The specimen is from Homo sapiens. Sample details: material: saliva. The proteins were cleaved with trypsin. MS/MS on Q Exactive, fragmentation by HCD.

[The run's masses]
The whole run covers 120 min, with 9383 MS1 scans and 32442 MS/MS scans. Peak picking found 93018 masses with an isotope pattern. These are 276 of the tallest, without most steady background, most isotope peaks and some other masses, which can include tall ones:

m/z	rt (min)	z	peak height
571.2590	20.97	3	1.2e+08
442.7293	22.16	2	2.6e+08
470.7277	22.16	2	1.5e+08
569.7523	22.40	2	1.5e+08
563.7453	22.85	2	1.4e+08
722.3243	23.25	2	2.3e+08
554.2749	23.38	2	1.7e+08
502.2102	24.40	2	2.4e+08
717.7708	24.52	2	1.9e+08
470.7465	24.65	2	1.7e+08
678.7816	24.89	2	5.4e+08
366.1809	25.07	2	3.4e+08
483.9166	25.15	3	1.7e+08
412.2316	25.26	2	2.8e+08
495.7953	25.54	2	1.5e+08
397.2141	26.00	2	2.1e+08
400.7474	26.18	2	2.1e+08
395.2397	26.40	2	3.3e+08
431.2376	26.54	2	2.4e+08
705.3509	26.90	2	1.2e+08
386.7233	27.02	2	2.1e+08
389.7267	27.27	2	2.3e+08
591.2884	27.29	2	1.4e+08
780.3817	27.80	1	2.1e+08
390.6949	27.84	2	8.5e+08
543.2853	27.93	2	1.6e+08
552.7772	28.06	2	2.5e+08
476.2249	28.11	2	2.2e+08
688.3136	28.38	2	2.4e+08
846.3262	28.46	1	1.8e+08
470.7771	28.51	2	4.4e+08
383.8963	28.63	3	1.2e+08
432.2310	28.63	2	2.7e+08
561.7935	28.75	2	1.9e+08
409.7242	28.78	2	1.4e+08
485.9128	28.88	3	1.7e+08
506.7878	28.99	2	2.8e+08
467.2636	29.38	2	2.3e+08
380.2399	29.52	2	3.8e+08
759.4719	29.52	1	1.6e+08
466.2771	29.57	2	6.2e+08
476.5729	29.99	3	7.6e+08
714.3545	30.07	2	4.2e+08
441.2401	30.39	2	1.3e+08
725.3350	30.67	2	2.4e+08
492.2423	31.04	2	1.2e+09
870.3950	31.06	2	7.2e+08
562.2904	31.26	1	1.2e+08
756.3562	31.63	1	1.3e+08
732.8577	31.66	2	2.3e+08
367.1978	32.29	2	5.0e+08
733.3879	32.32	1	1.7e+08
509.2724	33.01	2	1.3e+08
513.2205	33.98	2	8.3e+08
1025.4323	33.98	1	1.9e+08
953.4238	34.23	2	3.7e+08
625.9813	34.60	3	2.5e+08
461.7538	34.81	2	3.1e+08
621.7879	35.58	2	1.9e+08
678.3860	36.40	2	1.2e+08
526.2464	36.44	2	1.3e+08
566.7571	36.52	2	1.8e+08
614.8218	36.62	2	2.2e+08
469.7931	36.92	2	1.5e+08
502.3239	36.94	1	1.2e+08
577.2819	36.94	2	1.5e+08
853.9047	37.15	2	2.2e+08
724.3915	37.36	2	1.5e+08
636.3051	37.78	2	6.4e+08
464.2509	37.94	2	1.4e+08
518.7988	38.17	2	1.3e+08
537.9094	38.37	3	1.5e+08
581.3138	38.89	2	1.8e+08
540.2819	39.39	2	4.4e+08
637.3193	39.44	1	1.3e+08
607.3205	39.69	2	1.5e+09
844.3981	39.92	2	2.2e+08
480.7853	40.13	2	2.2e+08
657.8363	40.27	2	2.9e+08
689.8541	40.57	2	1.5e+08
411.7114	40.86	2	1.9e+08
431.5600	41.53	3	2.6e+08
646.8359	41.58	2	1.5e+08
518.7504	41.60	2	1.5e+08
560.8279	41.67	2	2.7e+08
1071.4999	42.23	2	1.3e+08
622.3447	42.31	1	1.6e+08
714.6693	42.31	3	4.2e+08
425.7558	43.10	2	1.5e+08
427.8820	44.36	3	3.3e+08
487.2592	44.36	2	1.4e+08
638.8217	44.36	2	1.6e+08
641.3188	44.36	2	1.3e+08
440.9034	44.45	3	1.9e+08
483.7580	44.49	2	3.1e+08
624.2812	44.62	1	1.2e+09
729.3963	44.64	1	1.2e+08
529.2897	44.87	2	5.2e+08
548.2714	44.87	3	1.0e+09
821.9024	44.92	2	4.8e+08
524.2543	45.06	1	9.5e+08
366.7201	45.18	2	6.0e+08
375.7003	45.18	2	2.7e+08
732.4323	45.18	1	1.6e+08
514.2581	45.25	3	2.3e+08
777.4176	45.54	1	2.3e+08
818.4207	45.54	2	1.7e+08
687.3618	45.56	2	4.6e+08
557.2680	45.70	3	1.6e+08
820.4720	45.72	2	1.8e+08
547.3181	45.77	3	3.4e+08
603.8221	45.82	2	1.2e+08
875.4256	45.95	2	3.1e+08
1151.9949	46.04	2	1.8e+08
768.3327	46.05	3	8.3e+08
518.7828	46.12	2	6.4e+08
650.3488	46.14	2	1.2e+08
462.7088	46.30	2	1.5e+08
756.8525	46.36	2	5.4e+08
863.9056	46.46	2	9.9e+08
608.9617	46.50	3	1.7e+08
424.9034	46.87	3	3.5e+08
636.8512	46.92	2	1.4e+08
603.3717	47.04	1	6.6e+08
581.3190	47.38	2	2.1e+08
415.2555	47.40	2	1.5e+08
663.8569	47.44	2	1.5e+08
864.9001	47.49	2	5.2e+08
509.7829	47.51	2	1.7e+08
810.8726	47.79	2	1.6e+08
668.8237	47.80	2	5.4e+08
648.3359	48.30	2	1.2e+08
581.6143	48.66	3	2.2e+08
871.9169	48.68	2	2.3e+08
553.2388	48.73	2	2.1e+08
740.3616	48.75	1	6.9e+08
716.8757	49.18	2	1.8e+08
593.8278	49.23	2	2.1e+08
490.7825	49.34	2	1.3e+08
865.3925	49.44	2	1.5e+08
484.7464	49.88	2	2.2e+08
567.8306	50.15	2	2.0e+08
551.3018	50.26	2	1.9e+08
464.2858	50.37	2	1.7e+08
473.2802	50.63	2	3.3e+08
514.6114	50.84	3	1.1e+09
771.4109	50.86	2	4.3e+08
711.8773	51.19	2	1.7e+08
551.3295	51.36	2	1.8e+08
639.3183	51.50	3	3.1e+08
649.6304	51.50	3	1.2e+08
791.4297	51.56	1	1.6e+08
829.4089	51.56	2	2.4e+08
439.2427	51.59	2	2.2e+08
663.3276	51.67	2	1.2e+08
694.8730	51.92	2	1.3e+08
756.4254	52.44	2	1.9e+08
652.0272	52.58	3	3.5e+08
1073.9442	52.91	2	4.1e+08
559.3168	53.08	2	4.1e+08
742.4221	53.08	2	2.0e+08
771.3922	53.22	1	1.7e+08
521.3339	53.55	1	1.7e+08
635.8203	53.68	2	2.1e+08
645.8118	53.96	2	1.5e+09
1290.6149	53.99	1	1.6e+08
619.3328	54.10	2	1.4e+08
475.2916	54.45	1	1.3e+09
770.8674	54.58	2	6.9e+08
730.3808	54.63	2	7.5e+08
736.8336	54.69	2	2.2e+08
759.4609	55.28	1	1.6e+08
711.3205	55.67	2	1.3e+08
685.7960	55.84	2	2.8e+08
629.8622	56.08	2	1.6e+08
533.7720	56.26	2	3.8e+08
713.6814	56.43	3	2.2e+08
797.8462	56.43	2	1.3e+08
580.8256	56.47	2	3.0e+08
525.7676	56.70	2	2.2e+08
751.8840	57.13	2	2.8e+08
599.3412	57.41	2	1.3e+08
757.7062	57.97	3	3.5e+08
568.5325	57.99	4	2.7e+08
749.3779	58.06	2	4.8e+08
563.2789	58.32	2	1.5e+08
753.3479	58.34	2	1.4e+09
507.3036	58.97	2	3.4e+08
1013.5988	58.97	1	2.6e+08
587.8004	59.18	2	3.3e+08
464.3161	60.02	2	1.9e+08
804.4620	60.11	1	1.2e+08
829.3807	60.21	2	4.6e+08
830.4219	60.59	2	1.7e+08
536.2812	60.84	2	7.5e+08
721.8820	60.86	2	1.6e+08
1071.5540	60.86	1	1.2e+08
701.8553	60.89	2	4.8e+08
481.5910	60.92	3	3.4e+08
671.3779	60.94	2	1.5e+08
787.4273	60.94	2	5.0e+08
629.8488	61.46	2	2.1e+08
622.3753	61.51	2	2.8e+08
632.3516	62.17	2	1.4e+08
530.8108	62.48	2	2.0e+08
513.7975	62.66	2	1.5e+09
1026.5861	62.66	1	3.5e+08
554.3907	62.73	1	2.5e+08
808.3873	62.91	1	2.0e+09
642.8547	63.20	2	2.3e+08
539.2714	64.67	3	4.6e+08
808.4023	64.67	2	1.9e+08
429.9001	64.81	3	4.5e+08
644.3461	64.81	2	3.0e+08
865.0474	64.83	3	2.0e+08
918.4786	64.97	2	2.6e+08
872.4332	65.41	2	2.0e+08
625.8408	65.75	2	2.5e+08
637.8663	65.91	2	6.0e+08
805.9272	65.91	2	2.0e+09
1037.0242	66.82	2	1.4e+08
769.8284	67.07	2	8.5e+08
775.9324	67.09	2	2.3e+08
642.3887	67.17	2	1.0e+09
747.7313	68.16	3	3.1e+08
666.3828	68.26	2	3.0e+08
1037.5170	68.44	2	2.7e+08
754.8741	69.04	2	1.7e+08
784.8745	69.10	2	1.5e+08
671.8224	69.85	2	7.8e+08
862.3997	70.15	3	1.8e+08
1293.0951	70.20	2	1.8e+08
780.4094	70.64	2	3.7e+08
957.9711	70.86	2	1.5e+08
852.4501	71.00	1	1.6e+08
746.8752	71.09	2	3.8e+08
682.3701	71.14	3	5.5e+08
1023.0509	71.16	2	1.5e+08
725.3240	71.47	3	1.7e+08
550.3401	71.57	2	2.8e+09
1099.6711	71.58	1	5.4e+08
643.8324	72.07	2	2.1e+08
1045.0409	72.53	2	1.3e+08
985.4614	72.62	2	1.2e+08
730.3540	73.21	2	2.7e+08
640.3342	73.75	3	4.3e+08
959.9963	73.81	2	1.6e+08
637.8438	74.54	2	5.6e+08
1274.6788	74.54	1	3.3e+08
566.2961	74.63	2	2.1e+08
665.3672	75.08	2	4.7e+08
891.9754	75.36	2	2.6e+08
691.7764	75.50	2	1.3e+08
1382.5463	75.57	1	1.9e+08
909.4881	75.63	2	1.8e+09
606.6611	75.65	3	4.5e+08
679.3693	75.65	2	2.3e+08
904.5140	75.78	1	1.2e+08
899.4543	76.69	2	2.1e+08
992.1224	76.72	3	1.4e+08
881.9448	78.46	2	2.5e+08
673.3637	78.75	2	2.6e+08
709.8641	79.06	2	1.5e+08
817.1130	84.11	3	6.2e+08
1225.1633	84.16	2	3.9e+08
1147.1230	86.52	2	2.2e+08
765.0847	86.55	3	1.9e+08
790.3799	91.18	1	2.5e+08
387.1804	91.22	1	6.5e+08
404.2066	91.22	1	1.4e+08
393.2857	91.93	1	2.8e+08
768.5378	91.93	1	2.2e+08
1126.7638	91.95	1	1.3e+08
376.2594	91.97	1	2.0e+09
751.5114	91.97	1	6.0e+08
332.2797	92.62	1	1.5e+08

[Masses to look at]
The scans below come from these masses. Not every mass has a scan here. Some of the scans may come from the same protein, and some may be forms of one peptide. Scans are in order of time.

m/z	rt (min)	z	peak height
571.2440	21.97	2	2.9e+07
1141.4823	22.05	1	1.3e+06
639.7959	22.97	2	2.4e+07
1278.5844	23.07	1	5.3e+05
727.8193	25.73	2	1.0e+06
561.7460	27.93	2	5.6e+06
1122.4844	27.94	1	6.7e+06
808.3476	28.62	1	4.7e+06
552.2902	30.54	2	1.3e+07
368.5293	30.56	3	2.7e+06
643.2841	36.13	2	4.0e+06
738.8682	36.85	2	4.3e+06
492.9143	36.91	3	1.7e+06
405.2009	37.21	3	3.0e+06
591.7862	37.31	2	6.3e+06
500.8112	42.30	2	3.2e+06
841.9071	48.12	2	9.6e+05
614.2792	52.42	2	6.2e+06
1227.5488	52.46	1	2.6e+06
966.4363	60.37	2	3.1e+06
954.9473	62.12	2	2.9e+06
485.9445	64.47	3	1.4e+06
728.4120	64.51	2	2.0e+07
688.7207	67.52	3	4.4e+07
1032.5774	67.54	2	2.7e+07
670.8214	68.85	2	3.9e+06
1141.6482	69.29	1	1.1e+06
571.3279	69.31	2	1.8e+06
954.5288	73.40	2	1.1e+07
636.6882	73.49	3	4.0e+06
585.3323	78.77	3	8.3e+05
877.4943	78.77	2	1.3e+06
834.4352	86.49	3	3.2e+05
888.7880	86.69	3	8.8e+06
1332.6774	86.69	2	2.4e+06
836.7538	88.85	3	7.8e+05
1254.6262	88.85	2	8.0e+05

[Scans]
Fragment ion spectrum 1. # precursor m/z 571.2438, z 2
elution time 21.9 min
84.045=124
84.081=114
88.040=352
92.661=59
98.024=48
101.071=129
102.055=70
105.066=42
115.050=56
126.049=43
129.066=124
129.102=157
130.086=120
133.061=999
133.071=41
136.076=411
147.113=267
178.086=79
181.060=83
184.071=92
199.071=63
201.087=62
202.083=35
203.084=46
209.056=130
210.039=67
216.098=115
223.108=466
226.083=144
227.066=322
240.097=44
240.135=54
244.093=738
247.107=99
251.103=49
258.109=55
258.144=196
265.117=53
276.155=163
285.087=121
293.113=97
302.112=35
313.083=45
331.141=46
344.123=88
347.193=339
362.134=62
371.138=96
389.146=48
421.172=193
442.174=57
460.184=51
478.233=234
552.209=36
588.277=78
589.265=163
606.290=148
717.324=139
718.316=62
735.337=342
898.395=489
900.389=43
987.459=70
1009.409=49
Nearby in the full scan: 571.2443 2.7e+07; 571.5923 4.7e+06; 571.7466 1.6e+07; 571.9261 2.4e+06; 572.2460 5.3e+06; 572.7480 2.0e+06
Peak labels: 84.045 is imm. E-H2O, 84.081 is imm. K-NH3, 88.040 is a1, 101.071 is imm. Q, 102.055 is imm. E, 129.102 is y1-H2O, 130.086 is y1-NH3, 136.076 is imm. Y, 147.113 is y1, 201.087 is int. AE, 203.084 is int. MA, 216.098 is a2, 226.083 is b2-H2O, 227.066 is b2-NH3, 240.097 is int. EQ-H2O, 244.093 is b2, 258.109 is int. EQ, 258.144 is y2-H2O, 265.117 is int. YE-CO, 276.155 is y2, 293.113 is int. YE, 331.141 is int. QMA, 347.193 is y3, 389.146 is b3-H2O, 421.172 is int. QYE, 460.184 is int. EQMA, 478.233 is y4, 552.209 is int. YEQM, 588.277 is y5-H2O, 589.265 is y5-NH3, 606.290 is y5, 717.324 is y6-H2O, 735.337 is y6, 898.395 is y7
ID: DQYEQMAEK [high]

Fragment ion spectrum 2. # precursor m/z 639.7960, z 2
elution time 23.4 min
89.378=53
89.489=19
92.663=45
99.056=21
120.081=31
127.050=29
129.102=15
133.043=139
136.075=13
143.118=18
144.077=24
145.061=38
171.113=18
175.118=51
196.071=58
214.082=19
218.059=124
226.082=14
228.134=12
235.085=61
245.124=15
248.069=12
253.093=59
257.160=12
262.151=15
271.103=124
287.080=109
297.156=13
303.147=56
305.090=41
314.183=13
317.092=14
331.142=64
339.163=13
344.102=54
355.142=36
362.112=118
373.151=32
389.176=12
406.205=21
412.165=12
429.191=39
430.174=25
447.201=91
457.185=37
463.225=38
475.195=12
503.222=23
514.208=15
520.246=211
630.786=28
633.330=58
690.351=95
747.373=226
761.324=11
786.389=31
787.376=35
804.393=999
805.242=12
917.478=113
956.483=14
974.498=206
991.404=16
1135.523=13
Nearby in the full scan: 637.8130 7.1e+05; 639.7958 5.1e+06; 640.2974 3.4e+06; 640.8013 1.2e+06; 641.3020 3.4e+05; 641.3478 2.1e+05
Peak labels: 127.050 is b2-H2O, 133.043 is imm. C(cam), 143.118 is int. GI-CO, 145.061 is b2, 171.113 is int. GI, 175.118 is y1, 218.059 is int. C[+57.0215]G, 228.134 is int. GIG, 245.124 is y2-NH3, 248.069 is int. SC[+57.0215], 262.151 is y2, 287.080 is b3-H2O, 305.090 is b3, 331.142 is int. C[+57.0215]GI, 344.102 is b4-H2O, 362.112 is b4, 389.176 is y4-NH3, 406.205 is y4, 447.201 is a5, 457.185 is b5-H2O, 463.225 is y5, 475.195 is b5, 503.222 is y6-NH3, 514.208 is b6-H2O, 520.246 is y6, 630.786 is precursor-H2O^2, 633.330 is y7, 690.351 is y8, 747.373 is y9, 786.389 is y10-H2O, 804.393 is y10, 917.478 is y11, 956.483 is y12-H2O, 974.498 is y12
ID: GSC[+57.0215]GIGGGIGGGSSR [high]

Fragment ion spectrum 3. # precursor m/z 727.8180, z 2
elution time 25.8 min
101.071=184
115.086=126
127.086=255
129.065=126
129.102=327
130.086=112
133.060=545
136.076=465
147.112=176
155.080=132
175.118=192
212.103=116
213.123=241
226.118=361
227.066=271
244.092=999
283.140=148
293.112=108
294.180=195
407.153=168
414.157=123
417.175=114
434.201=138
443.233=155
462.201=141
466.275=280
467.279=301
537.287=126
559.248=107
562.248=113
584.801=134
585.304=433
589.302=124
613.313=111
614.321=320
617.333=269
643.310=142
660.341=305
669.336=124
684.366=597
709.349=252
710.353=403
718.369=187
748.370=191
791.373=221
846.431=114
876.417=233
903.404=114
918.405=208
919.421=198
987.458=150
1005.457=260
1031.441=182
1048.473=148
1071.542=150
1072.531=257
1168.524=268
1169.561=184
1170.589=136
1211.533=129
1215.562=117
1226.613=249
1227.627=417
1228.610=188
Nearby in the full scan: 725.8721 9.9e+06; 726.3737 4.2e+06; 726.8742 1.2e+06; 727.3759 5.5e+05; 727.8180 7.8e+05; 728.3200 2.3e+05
Compared with scan 1, this peptide measures about 313.15 Da heavier. Shared peaks include scan 1's b2. Moved by the same mass: that scan's y2 to 589.302 (y4 here), y3 to 660.341 (y5 here), y4 to 791.373 (y6 here), y5 to 919.421 (y7 here), y6 to 1048.473 (y8 here).
Peak labels: 101.071 is imm. Q, 136.076 is imm. Y, 175.118 is y1, 227.066 is b2-NH3, 244.092 is b2, 407.153 is b3, 443.233 is y3-NH3, 589.302 is y4, 643.310 is y5-NH3, 660.341 is y5, 791.373 is y6, 919.421 is y7, 1031.441 is y8-NH3, 1048.473 is y8, 1211.533 is y9
ID: DQYEQMAEK[+43.0058]NR [fairly high]

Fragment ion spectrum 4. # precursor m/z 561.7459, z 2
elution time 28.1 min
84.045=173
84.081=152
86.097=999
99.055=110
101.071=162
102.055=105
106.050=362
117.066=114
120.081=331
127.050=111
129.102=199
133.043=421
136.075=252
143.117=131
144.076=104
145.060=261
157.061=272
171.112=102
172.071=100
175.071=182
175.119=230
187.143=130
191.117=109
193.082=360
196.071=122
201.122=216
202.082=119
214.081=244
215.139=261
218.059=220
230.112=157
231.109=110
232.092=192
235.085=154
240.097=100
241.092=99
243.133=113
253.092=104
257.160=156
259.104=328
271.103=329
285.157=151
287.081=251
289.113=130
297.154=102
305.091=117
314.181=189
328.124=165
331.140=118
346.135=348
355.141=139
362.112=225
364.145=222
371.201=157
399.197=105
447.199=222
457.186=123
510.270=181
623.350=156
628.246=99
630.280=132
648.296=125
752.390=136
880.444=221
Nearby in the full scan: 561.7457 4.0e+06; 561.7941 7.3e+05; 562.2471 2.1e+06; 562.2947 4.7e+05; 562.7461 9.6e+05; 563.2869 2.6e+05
Relative to scan 2, the neutral mass is about 156.10 Da lighter. Shared peaks include that scan's b2, b3 and b4. Moved by the same mass: scan 2's y2 to 106.050 (y1 here), y6 to 364.145 (y5 here), y10 to 648.296 (y9 here).
Peak labels: 86.097 is imm. L/I, 106.050 is y1, 117.066 is a2, 127.050 is b2-H2O, 133.043 is imm. C(cam), 145.060 is b2, 172.071 is int. GGG, 175.071 is y2-H2O, 193.082 is y2, 202.082 is int. GGS, 232.092 is y3-H2O, 259.104 is int. GGGS, 285.157 is int. GIGG, 287.081 is b3-H2O, 289.113 is y4-H2O, 305.091 is b3, 331.140 is int. C[+57.0215]GI, 346.135 is y5-H2O, 362.112 is b4, 364.145 is y5, 457.186 is b5-H2O, 628.246 is b8-H2O, 630.280 is y9-H2O, 648.296 is y9
ID: GSC[+57.0215]GIGGGIGGGSS [high]

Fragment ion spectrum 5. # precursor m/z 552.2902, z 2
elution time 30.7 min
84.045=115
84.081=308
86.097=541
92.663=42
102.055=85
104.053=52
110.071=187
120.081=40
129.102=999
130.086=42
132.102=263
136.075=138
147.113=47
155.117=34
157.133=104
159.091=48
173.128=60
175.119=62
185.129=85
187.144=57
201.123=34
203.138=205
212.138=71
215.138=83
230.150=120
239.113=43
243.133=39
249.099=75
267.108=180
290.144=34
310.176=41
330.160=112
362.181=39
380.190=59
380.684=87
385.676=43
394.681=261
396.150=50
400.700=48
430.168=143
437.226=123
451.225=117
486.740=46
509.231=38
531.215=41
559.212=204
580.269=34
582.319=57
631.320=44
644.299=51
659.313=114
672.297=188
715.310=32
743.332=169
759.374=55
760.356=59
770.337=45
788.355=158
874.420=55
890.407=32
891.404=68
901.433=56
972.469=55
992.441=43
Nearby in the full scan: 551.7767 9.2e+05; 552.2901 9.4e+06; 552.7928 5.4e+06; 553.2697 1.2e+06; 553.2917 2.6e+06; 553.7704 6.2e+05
Peak labels: 84.045 is imm. E-H2O, 84.081 is imm. K-NH3, 86.097 is imm. L/I, 102.055 is imm. E, 110.071 is imm. H, 132.102 is y1, 136.075 is imm. Y, 185.129 is y2-H2O, 203.138 is y2, 212.138 is b2-H2O, 230.150 is b2, 330.160 is b5^2, 362.181 is int. HEL-H2O, 380.190 is int. HEL, 385.676 is b6-H2O^2, 394.681 is b6^2, 396.150 is int. EHE, 430.168 is int. YEH, 451.225 is b7^2, 486.740 is b8^2, 509.231 is int. EHEL, 559.212 is int. YEHE, 582.319 is y5, 631.320 is a5, 659.313 is b5, 760.356 is a6, 770.337 is b6-H2O, 788.355 is b6, 874.420 is y7, 901.433 is b7, 972.469 is b8
ID: TKYEHELAL [high]

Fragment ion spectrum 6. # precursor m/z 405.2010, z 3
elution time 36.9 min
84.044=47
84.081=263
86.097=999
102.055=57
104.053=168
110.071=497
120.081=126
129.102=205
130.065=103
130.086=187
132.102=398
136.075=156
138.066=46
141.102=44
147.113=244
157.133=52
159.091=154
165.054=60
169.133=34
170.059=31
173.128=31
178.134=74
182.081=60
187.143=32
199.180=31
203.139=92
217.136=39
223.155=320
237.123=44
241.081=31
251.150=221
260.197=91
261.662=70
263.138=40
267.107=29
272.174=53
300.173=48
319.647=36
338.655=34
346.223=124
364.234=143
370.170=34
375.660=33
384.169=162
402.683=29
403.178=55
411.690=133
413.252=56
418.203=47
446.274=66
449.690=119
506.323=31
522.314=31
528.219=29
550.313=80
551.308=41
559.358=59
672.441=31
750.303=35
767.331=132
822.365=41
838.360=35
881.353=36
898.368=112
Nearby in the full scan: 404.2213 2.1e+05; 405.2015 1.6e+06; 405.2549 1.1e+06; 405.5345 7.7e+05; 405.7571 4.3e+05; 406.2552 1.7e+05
Peak labels: 84.044 is imm. E-H2O, 84.081 is imm. K-NH3, 86.097 is imm. L/I, 102.055 is imm. E, 104.053 is imm. M, 110.071 is imm. H, 132.102 is y1, 203.139 is y2, 267.107 is int. HE, 319.647 is b5^2, 375.660 is b6-NH3^2, 384.169 is b6^2, 449.690 is b7^2, 750.303 is b6-NH3, 767.331 is b6, 881.353 is b7-NH3, 898.368 is b7
ID: KNHEEEMLAL [high]

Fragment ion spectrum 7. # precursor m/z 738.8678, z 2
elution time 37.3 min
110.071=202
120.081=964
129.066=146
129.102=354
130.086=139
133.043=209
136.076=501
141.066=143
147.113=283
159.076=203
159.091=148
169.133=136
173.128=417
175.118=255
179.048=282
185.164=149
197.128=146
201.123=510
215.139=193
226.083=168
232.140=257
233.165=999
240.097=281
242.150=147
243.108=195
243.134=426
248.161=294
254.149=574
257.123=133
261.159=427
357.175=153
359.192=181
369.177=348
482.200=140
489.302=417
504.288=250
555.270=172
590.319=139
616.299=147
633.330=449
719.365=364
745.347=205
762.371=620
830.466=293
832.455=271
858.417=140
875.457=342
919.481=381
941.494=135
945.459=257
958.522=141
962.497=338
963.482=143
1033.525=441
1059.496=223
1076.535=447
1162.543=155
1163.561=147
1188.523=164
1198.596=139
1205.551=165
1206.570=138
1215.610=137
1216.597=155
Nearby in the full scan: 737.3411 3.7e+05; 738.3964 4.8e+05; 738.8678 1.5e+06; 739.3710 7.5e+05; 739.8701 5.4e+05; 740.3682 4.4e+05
Peak labels: 141.066 is b2-H2O, 159.076 is b2, 175.118 is y1, 232.140 is y2, 254.149 is b3-H2O, 357.175 is int. LEN, 504.288 is y4, 616.299 is y5-NH3, 633.330 is y5, 745.347 is y6-NH3, 762.371 is y6, 875.457 is y7, 945.459 is y8-NH3, 962.497 is y8, 1059.496 is y9-NH3, 1076.535 is y9
ID: ASLENSLEETK[+43.0058]GR [fairly high]

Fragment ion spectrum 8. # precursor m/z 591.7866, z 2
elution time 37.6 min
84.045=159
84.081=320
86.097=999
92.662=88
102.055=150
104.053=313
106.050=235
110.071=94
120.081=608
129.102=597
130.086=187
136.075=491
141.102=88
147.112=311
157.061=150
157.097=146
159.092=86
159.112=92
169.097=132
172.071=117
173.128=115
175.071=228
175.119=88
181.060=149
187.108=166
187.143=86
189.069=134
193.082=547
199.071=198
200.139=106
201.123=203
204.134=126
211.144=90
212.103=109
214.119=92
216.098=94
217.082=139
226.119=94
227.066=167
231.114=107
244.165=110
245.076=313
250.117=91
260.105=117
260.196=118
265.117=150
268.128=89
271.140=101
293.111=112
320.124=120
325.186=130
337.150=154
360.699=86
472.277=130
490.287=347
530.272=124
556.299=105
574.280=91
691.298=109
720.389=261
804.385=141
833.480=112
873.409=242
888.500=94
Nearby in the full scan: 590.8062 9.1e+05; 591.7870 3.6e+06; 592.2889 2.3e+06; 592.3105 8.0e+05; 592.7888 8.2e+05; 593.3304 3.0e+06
Peak labels: 86.097 is imm. L/I, 106.050 is y1, 136.075 is imm. Y, 141.102 is a2, 169.097 is b2, 172.071 is int. GGG, 175.071 is y2-H2O, 193.082 is y2, 691.298 is b8, 804.385 is b9, 873.409 is b10-H2O
ID: APSTYGGGLSVSS [medium]

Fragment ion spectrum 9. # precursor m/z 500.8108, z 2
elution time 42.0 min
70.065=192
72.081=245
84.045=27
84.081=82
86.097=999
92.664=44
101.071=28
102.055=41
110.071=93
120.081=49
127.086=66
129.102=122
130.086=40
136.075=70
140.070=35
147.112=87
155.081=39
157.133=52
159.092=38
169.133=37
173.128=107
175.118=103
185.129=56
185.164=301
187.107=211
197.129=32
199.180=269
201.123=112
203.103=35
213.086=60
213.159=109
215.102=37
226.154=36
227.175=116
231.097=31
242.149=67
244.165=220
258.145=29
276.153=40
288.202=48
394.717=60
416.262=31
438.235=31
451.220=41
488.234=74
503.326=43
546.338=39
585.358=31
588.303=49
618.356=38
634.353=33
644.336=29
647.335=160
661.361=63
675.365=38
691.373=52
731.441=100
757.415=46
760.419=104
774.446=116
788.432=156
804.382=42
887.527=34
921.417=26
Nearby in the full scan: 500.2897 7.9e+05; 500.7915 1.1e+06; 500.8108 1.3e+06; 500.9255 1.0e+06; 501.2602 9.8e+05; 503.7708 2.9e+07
Peak labels: 72.081 is imm. V, 86.097 is imm. L/I, 175.118 is y1, 199.180 is a2, 227.175 is b2, 546.338 is y4, 644.336 is y5-NH3, 661.361 is y5, 757.415 is y6-NH3, 774.446 is y6, 887.527 is y7
ID: ILLDVK[+43.0058]TR [medium]

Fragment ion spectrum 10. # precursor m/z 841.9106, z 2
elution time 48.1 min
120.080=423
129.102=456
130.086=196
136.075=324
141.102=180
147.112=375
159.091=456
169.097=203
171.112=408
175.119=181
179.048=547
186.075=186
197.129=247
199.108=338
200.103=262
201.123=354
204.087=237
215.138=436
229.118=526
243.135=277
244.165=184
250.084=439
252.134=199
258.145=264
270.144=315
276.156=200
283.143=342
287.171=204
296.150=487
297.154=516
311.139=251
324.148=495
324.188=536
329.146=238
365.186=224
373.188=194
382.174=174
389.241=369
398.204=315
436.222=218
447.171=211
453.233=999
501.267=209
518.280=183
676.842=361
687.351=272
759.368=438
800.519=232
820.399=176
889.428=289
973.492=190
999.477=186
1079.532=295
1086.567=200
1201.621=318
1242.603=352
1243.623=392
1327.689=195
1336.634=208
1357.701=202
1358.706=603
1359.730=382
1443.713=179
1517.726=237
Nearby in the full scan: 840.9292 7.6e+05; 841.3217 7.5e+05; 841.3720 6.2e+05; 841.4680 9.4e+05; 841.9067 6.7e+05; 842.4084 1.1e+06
Peak labels: -
ID: no reliable match

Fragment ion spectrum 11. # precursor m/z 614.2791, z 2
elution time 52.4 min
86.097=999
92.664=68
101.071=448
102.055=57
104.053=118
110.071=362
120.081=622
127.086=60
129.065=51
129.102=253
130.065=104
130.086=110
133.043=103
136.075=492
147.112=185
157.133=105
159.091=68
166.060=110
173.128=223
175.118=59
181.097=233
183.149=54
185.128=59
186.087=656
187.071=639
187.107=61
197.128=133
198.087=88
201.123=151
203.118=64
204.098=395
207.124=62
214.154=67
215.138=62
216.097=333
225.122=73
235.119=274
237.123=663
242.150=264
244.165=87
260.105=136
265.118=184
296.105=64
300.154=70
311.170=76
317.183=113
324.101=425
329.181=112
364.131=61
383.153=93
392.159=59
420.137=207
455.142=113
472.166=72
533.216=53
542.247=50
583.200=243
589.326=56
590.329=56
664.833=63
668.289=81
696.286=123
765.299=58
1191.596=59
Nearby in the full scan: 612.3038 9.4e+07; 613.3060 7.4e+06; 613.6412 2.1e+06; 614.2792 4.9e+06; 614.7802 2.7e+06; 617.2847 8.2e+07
Peak labels: 86.097 is imm. L/I, 101.071 is imm. Q, 104.053 is imm. M, 133.043 is imm. C(cam), 136.075 is imm. Y, 186.087 is y2-H2O, 187.071 is y2-NH3, 204.098 is y2, 296.105 is a2, 300.154 is y3-NH3, 311.170 is int. QLS-H2O, 317.183 is y3, 324.101 is b2, 329.181 is int. QLS, 420.137 is int. C[+57.0215]MQ, 455.142 is b3, 583.200 is b4, 668.289 is a5, 696.286 is b5, 765.299 is b6-H2O
ID: YC[+57.0215]MQLSQIQG [high]

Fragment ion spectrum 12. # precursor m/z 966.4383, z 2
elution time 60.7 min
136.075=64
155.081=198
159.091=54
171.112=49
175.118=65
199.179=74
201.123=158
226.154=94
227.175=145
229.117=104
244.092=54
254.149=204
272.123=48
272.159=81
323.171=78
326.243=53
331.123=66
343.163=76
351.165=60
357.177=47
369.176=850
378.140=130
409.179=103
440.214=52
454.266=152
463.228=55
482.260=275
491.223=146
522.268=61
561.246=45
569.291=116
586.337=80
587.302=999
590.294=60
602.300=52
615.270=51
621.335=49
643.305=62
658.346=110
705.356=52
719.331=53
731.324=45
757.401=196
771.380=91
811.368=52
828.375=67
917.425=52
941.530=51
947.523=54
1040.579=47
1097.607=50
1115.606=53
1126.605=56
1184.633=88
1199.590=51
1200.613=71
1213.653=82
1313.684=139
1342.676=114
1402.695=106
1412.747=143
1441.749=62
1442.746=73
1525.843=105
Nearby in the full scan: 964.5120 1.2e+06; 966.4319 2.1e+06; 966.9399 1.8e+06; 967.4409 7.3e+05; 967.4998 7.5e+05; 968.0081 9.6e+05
Peak labels: 201.123 is y2-H2O, 254.149 is int. PGV, 272.123 is int. GDV, 331.123 is int. TGGD, 343.163 is int. NVE, 369.176 is int. PGVD, 482.260 is int. PGVDL, 569.291 is y6-H2O, 587.302 is y6, 615.270 is b7, 658.346 is y7, 811.368 is b9-NH3, 828.375 is b9
ID: GQTGGDVNVEMDAAPGVDLS [low]

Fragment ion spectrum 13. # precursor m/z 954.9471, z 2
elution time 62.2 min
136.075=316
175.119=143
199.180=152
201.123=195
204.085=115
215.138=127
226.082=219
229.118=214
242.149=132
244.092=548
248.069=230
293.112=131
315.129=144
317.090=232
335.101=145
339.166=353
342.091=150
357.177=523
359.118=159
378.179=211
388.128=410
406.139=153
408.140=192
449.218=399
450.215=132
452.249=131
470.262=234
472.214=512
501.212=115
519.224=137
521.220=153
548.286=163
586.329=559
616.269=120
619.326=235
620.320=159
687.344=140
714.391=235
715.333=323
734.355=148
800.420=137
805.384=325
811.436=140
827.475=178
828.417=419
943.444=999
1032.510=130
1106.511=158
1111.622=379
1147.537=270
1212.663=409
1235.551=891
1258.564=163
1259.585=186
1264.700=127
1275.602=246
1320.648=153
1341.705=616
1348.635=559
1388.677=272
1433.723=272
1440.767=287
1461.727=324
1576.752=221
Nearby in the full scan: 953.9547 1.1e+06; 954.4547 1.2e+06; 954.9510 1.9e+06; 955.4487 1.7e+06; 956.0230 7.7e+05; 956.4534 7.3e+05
Peak labels: 136.075 is imm. Y, 315.129 is y3-H2O, 357.177 is int. IDQ, 359.118 is int. DQD, 408.140 is int. DYE, 470.262 is int. LIDQ, 472.214 is b4, 521.220 is int. IDYE, 616.269 is b6, 687.344 is a7, 715.333 is b7, 800.420 is a8, 828.417 is b8, 943.444 is b9, 1106.511 is b10, 1235.551 is b11, 1275.602 is y11-H2O, 1320.648 is a12, 1348.635 is b12, 1433.723 is a13, 1461.727 is b13, 1576.752 is b14
ID: RAEDGSVIDYELIDQDA [high]

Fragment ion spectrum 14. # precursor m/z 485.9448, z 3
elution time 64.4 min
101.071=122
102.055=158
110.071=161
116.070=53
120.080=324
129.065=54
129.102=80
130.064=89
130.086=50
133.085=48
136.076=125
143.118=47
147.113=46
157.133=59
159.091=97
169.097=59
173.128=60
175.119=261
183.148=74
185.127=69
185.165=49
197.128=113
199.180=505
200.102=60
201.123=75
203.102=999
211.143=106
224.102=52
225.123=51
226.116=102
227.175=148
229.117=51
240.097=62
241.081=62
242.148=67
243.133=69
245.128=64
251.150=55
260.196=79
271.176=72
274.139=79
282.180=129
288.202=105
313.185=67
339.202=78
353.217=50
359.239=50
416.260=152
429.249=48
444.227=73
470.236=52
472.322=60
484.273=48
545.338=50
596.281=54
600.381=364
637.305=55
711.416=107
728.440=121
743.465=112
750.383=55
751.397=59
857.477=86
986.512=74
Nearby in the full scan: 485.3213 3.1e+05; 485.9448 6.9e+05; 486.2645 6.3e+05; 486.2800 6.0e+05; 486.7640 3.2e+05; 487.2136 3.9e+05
Peak labels: 101.071 is imm. Q, 102.055 is imm. E, 175.119 is y1, 199.180 is a2, 227.175 is b2, 271.176 is y2-NH3, 288.202 is y2, 313.185 is int. QLA, 353.217 is b4-H2O, 416.260 is y3, 429.249 is y7^2, 600.381 is y5, 711.416 is y6-NH3, 728.440 is y6, 857.477 is y7
ID: LIGSVEEQLAQLR [high]

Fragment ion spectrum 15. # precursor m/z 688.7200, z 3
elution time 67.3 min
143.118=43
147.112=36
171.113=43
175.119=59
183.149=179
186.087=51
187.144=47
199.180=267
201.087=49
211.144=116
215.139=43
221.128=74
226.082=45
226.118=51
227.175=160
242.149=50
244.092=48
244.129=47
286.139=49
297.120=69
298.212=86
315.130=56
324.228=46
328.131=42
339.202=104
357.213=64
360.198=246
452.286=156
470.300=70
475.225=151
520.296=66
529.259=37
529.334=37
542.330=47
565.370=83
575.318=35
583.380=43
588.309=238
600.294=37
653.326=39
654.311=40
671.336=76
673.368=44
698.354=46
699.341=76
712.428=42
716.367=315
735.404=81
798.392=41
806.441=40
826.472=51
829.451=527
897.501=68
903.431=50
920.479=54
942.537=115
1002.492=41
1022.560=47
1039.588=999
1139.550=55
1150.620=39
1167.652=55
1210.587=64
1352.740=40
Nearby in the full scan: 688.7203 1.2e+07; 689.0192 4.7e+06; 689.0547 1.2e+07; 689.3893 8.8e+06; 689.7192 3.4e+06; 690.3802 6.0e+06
Peak labels: 175.119 is y1, 183.149 is int. PI-CO, 186.087 is int. NA, 187.144 is int. TI-CO, 199.180 is a2, 211.144 is int. PI, 215.139 is int. TI, 226.082 is int. EN-H2O, 226.118 is int. QP, 227.175 is b2, 242.149 is int. LQ, 244.092 is int. EN, 244.129 is int. AAT, 297.120 is int. ENA-H2O, 298.212 is b3, 315.130 is int. ENA, 324.228 is int. PIL, 339.202 is int. QPI, 357.213 is int. IAAT, 360.198 is y3, 452.286 is b5-H2O, 470.300 is b5, 475.225 is y4, 520.296 is y9^2, 565.370 is b6-H2O, 575.318 is y10-H2O^2, 583.380 is b6, 588.309 is y5, 698.354 is y6-H2O, 699.341 is y6-NH3, 712.428 is b7, 716.367 is y6, 826.472 is b8, 829.451 is y7, 897.501 is b9, 942.537 is y8, 1022.560 is y9-NH3, 1039.588 is y9, 1150.620 is y10-NH3, 1167.652 is y10, 1352.740 is y12
ID: IIAATIENAQPILQIDNAR [high]

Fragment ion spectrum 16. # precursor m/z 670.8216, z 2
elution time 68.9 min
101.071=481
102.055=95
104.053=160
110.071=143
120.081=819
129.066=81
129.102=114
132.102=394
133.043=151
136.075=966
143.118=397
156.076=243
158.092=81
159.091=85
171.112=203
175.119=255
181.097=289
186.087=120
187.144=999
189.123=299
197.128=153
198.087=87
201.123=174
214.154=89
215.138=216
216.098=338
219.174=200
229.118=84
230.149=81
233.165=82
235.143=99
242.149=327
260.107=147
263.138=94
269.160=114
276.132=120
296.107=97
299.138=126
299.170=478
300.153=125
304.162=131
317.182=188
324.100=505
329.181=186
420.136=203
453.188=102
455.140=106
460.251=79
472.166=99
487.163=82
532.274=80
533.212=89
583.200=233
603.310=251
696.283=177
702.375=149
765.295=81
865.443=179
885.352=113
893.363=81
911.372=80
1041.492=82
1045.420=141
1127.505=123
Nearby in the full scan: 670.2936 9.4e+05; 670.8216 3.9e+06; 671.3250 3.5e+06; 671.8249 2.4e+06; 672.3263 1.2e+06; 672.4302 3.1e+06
Relative to scan 11, the neutral mass is about 113.09 Da heavier. The peaks in common include that scan's b2, b3, b4 and b5. Shifted by that mass: that scan's y2 to 317.182 (y3 here).
Peak labels: 101.071 is imm. Q, 104.053 is imm. M, 132.102 is y1, 133.043 is imm. C(cam), 136.075 is imm. Y, 171.112 is y2-H2O, 189.123 is y2, 296.107 is a2, 299.170 is y3-H2O, 300.153 is y3-NH3, 317.182 is y3, 324.100 is b2, 329.181 is int. QLS, 420.136 is int. C[+57.0215]MQ, 455.140 is b3, 583.200 is b4, 696.283 is b5, 893.363 is b7-H2O, 911.372 is b7
ID: YC[+57.0215]MQLSQIQGL [high]

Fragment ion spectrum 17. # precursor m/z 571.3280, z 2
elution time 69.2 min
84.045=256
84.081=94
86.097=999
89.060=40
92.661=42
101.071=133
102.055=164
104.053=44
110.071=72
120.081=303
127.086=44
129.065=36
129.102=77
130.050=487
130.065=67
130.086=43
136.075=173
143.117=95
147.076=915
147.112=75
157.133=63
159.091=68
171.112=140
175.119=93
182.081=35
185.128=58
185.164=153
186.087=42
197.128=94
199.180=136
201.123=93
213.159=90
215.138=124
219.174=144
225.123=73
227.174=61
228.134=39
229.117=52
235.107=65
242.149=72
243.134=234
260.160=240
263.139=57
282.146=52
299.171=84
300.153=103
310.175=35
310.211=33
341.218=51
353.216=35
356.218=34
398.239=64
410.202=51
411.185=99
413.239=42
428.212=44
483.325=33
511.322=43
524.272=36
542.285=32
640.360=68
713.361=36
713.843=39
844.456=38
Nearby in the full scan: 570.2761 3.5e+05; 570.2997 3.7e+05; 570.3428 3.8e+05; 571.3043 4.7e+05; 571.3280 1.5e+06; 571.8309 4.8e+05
Peak labels: 84.045 is imm. E-H2O, 86.097 is imm. L/I, 101.071 is imm. Q, 102.055 is imm. E, 129.065 is y1-H2O, 130.050 is y1-NH3, 143.117 is int. GL-CO, 147.076 is y1, 171.112 is int. GL, 185.164 is a2, 186.087 is int. QG, 213.159 is b2, 242.149 is y2-H2O, 243.134 is y2-NH3, 260.160 is y2, 282.146 is int. GLE-H2O, 299.171 is int. LQG, 300.153 is int. GLE, 341.218 is b3, 356.218 is int. LEI, 398.239 is b4, 413.239 is int. GLEI, 428.212 is int. QGLE, 483.325 is a5, 511.322 is b5, 640.360 is b6
ID: VLQGLEIELQ [high]

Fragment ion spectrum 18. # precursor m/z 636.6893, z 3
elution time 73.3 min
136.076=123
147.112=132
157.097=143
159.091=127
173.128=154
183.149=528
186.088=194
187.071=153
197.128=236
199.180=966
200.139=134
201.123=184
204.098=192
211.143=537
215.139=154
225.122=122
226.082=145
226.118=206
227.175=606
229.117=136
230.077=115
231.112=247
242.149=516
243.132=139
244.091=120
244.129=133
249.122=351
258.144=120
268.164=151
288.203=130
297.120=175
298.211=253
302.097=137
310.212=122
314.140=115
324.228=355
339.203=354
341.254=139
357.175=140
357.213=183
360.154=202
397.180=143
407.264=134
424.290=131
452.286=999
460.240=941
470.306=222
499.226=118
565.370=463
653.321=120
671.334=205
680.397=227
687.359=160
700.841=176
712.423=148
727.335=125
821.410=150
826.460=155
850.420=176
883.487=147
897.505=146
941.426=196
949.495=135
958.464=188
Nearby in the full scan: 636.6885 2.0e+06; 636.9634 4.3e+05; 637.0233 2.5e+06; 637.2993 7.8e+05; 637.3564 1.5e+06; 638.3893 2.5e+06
Relative to scan 15, the neutral mass is about 156.09 Da lighter. The peaks in common include that scan's b2, b3, b7, b8 and b9. Moved by the same mass: that scan's y9 to 883.487 (y8 here).
Peak labels: 186.088 is y2-H2O, 187.071 is y2-NH3, 199.180 is a2, 204.098 is y2, 226.118 is int. AAT-H2O, 227.175 is b2, 244.129 is int. AAT, 298.211 is b3, 302.097 is y3-NH3, 324.228 is int. PIL, 339.203 is int. QPI, 357.175 is int. IEN, 357.213 is int. IAAT, 452.286 is b5-H2O, 565.370 is b6-H2O, 680.397 is int. PILQID, 712.423 is b7, 826.460 is b8, 883.487 is y8, 897.505 is b9
ID: IIAATIENAQPILQIDNA [fairly high]

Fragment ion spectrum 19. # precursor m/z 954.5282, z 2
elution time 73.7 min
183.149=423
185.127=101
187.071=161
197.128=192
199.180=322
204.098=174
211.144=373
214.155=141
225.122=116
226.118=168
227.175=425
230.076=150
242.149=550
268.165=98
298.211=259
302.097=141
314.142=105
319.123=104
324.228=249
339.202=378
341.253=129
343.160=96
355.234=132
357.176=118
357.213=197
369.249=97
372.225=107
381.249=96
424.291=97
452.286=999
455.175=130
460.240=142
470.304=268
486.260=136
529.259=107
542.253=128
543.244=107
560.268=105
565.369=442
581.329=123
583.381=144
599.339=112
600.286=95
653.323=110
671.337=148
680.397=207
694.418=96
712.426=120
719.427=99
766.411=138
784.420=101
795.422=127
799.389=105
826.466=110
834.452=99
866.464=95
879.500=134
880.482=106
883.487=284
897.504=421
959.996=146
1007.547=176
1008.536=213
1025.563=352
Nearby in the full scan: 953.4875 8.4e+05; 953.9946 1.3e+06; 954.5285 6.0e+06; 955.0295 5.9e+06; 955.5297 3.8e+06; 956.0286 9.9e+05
The same neutral mass as scan 18, at another charge and at about the same time. Shared peaks include scan 18's b2, b3, b7, b8, b9, y2 and y8.
Peak labels: 183.149 is int. PI-CO, 185.127 is int. IA, 187.071 is y2-NH3, 199.180 is a2, 204.098 is y2, 211.144 is int. PI, 214.155 is int. LQ-CO, 226.118 is int. QP, 227.175 is b2, 230.076 is int. DN, 242.149 is int. LQ, 298.211 is b3, 302.097 is y3-NH3, 319.123 is y3, 324.228 is int. PIL, 339.202 is int. QPI, 341.253 is a4, 343.160 is int. IDN, 355.234 is int. ILQ, 357.176 is int. IEN, 357.213 is int. IAAT, 369.249 is b4, 452.286 is b5-H2O, 470.304 is b5, 542.253 is y5-H2O, 543.244 is y5-NH3, 560.268 is y5, 565.369 is b6-H2O, 583.381 is b6, 680.397 is int. PILQID, 694.418 is b7-H2O, 712.426 is b7, 826.466 is b8, 866.464 is y8-NH3, 879.500 is b9-H2O, 880.482 is b9-NH3, 883.487 is y8, 897.504 is b9, 1007.547 is b10-H2O, 1008.536 is b10-NH3, 1025.563 is b10
ID: IIAATIENAQPILQIDNA [high]

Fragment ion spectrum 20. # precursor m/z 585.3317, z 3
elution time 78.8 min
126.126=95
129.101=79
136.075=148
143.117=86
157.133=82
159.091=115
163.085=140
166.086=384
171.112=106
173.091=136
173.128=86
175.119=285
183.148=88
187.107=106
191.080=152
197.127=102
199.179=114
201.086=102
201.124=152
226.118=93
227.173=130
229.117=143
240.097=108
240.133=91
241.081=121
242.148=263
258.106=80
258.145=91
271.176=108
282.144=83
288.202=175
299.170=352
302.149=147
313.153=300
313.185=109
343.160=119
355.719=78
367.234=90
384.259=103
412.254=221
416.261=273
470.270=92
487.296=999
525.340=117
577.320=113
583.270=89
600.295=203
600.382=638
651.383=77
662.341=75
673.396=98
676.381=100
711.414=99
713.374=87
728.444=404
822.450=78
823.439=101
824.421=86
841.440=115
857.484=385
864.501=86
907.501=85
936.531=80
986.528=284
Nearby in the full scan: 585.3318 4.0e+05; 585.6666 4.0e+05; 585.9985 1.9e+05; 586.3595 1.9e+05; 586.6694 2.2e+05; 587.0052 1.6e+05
Against scan 14, this peptide measures about 298.16 Da heavier. Shared peaks include scan 14's y1, y2, y3, y5, y6 and y7. Moved by the same mass: scan 14's b2 to 525.340 (b5 here).
Peak labels: 143.117 is int. GL-CO, 171.112 is int. GL, 175.119 is y1, 187.107 is int. SV, 199.179 is int. LI-CO, 201.124 is int. VE-CO, 227.173 is int. LI, 229.117 is int. VE, 240.097 is int. EQ-H2O, 240.133 is int. IGS-H2O, 242.148 is b2, 258.106 is int. EQ, 258.145 is int. IGS, 271.176 is a3, 282.144 is b3-NH3, 288.202 is y2, 299.170 is b3, 313.185 is int. QLA, 384.259 is a4, 412.254 is b4, 416.261 is y3, 470.270 is y4-NH3, 487.296 is y4, 525.340 is b5, 600.382 is y5, 651.383 is b7-H2O, 711.414 is y6-NH3, 728.444 is y6, 857.484 is y7, 986.528 is y8
ID: IQGLIGSVEEQLAQLR [high]

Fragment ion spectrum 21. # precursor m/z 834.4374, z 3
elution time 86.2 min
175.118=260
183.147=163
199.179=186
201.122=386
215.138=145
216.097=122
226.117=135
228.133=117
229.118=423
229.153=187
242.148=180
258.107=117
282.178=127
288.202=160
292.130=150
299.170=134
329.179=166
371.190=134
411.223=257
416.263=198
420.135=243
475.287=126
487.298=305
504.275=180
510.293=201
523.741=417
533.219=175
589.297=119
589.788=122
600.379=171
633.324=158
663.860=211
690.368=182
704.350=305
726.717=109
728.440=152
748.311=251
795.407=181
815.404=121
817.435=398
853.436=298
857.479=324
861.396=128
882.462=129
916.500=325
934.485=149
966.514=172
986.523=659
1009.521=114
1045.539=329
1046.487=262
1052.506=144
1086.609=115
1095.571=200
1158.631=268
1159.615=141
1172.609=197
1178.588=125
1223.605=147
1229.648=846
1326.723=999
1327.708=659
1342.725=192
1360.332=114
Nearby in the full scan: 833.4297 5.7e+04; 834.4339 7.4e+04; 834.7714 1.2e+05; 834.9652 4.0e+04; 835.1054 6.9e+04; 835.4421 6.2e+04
Relative to scan 20, the neutral mass is about 747.32 Da heavier. Shared peaks include scan 20's y1, y2, y3, y4, y5, y6, y7 and y8. Shifted by that mass: that scan's b3 to 1046.487 (b9 here).
Peak labels: 175.118 is y1, 288.202 is y2, 299.170 is int. IQG, 329.179 is int. QLS, 371.190 is int. EQL, 416.263 is y3, 420.135 is b3, 487.298 is y4, 533.219 is b4, 600.379 is y5, 728.440 is y6, 748.311 is b6, 857.479 is y7, 861.396 is b7, 986.523 is y8, 1046.487 is b9, 1172.609 is y10, 1229.648 is y11, 1342.725 is y12
ID: C[+57.0215]MQLSQIQGLIGSVEEQLAQLR [high]

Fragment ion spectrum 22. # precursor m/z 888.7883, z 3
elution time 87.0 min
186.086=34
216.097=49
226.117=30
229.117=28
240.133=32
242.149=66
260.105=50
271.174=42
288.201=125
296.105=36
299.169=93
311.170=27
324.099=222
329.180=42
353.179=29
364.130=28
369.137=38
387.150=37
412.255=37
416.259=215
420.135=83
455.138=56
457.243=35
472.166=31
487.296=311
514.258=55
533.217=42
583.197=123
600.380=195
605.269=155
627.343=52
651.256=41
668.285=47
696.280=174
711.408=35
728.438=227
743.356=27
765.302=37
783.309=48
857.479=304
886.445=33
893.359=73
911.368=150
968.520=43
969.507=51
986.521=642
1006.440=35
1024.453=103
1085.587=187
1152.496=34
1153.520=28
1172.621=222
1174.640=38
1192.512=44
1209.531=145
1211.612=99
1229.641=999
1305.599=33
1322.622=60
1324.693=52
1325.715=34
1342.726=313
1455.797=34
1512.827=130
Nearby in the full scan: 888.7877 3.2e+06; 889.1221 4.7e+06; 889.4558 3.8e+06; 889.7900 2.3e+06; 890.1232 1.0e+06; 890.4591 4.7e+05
Against scan 21, the neutral mass is about 163.05 Da heavier. Shared peaks include scan 21's y4, y5, y6, y7, y8, y10, y11 and y12. Shifted by that mass: scan 21's b3 to 583.197 (b4 here), b4 to 696.280 (b5 here), b6 to 911.368 (b7 here), b7 to 1024.453 (b8 here), b9 to 1209.531 (b10 here).
Peak labels: 186.086 is int. QG, 216.097 is int. SQ, 229.117 is int. VE, 242.149 is int. QL, 260.105 is int. MQ, 271.174 is y2-NH3, 288.201 is y2, 296.105 is a2, 299.169 is int. IQG, 311.170 is int. QLS-H2O, 324.099 is b2, 329.180 is int. QLS, 369.137 is int. EEQ-H2O, 387.150 is int. EEQ, 412.255 is int. IQGL, 416.259 is y3, 420.135 is int. C[+57.0215]MQ, 455.138 is b3, 487.296 is y4, 533.217 is int. C[+57.0215]MQL, 583.197 is b4, 600.380 is y5, 668.285 is a5, 696.280 is b5, 711.408 is y6-NH3, 728.438 is y6, 765.302 is b6-H2O, 783.309 is b6, 857.479 is y7, 893.359 is b7-H2O, 911.368 is b7, 986.521 is y8, 1006.440 is b8-H2O, 1024.453 is b8, 1085.587 is y9, 1172.621 is y10, 1192.512 is b10-NH3, 1209.531 is b10, 1229.641 is y11, 1305.599 is b11-NH3, 1322.622 is b11, 1342.726 is y12, 1455.797 is y13, 1512.827 is y14
ID: YC[+57.0215]MQLSQIQGLIGSVEEQLAQLR [high]

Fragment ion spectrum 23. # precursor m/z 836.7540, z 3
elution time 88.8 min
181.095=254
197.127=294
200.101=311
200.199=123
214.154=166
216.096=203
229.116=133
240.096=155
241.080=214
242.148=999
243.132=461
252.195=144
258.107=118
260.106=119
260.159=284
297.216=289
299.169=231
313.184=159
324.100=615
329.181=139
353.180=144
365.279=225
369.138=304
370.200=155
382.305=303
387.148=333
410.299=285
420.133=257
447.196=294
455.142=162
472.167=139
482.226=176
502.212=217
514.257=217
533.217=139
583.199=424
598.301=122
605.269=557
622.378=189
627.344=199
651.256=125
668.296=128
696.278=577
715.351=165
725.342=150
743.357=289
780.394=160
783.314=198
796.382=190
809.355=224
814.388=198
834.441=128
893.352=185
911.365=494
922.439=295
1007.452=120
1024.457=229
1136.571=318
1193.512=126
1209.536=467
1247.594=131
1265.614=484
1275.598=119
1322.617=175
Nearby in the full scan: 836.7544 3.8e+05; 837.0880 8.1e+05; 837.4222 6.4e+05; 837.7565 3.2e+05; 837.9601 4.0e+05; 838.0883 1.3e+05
Relative to scan 22, the neutral mass is about 156.10 Da lighter. Recurring here: that scan's b3, b4, b5, b6, b7, b8, b10 and b11. Shifted by that mass: that scan's y3 to 260.159 (y2 here).
Peak labels: 242.148 is y2-H2O, 243.132 is y2-NH3, 260.159 is y2, 299.169 is int. IQG, 313.184 is y3-H2O, 324.100 is b2, 329.181 is int. QLS, 369.138 is int. EEQ-H2O, 387.148 is int. EEQ, 420.133 is int. C[+57.0215]MQ, 455.142 is b3, 533.217 is int. C[+57.0215]MQL, 583.199 is b4, 696.278 is b5, 783.314 is b6, 911.365 is b7, 1024.457 is b8, 1209.536 is b10, 1322.617 is b11
ID: YC[+57.0215]MQLSQIQGLIGSVEEQLAQL [fairly high]

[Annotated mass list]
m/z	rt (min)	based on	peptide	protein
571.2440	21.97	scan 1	DQYEQMAEK	KRT16 (or a close relative), a contaminant
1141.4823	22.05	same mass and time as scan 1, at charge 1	DQYEQMAEK	KRT16 (or a close relative), a contaminant
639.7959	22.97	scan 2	GSC[+57.0215]GIGGGIGGGSSR	KRT16 (or a close relative), a contaminant
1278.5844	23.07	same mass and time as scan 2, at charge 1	GSC[+57.0215]GIGGGIGGGSSR	KRT16 (or a close relative), a contaminant
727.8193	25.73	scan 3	DQYEQMAEK[+43.0058]NR	KRT16 (or a close relative), a contaminant
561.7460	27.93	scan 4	GSC[+57.0215]GIGGGIGGGSS	KRT16 (or a close relative), a contaminant
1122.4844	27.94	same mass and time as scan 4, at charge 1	GSC[+57.0215]GIGGGIGGGSS	KRT16 (or a close relative), a contaminant
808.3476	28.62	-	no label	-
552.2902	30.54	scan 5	TKYEHELAL	KRT16 (or a close relative), a contaminant
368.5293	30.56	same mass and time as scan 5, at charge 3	TKYEHELAL	KRT16 (or a close relative), a contaminant
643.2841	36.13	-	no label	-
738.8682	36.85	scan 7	ASLENSLEETK[+43.0058]GR	KRT16 (or a close relative), a contaminant
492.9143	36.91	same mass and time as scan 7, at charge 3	ASLENSLEETK[+43.0058]GR	KRT16 (or a close relative), a contaminant
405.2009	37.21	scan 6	KNHEEEMLAL	KRT16 (or a close relative), a contaminant
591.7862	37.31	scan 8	APSTYGGGLSVSS (uncertain)	KRT16 (or a close relative), a contaminant, if the peptide is right
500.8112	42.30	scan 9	ILLDVK[+43.0058]TR (uncertain)	KRT16 (or a close relative), a contaminant, if the peptide is right
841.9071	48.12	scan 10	no label	-
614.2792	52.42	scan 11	YC[+57.0215]MQLSQIQG	KRT16 (or a close relative), a contaminant
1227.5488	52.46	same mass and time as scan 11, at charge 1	YC[+57.0215]MQLSQIQG	KRT16 (or a close relative), a contaminant
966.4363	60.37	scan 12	GQTGGDVNVEMDAAPGVDLS (uncertain)	KRT16 (or a close relative), a contaminant, if the peptide is right
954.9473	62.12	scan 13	RAEDGSVIDYELIDQDA	ANXA2 (or a close relative)
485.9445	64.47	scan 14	LIGSVEEQLAQLR	KRT16 (or a close relative), a contaminant
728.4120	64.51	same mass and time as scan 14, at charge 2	LIGSVEEQLAQLR	KRT16 (or a close relative), a contaminant
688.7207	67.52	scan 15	IIAATIENAQPILQIDNAR	KRT16 (or a close relative), a contaminant
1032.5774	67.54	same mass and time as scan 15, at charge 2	IIAATIENAQPILQIDNAR	KRT16 (or a close relative), a contaminant
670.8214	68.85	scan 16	YC[+57.0215]MQLSQIQGL	KRT16 (or a close relative), a contaminant
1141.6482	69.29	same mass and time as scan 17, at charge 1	VLQGLEIELQ	KRT16 (or a close relative), a contaminant
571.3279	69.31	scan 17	VLQGLEIELQ	KRT16 (or a close relative), a contaminant
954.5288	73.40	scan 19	IIAATIENAQPILQIDNA	KRT16 (or a close relative), a contaminant
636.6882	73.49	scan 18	IIAATIENAQPILQIDNA	KRT16 (or a close relative), a contaminant
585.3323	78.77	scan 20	IQGLIGSVEEQLAQLR	KRT16 (or a close relative), a contaminant
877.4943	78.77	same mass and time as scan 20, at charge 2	IQGLIGSVEEQLAQLR	KRT16 (or a close relative), a contaminant
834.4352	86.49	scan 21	C[+57.0215]MQLSQIQGLIGSVEEQLAQLR	KRT16 (or a close relative), a contaminant
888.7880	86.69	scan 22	YC[+57.0215]MQLSQIQGLIGSVEEQLAQLR	KRT16 (or a close relative), a contaminant
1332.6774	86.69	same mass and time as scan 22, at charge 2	YC[+57.0215]MQLSQIQGLIGSVEEQLAQLR	KRT16 (or a close relative), a contaminant
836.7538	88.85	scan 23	YC[+57.0215]MQLSQIQGLIGSVEEQLAQL	KRT16 (or a close relative), a contaminant
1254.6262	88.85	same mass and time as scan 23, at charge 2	YC[+57.0215]MQLSQIQGLIGSVEEQLAQL	KRT16 (or a close relative), a contaminant

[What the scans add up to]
- Scans 1, 2, 3, 4, 5, 6, 7, 11, 14, 15, 16, 17, 18, 19, 20, 21, 22 and 23: 17 peptides of Keratin, type I cytoskeletal 16 (KRT16, P08779), a common contaminant. These scans cover residues 16-30, 178-196, 204-212, 253-262, 291-301, 339-348 and 355-390 of its 473 residues. 5 of the peptides could also come from a close relative. Scans 8, 9 and 12 may belong here too.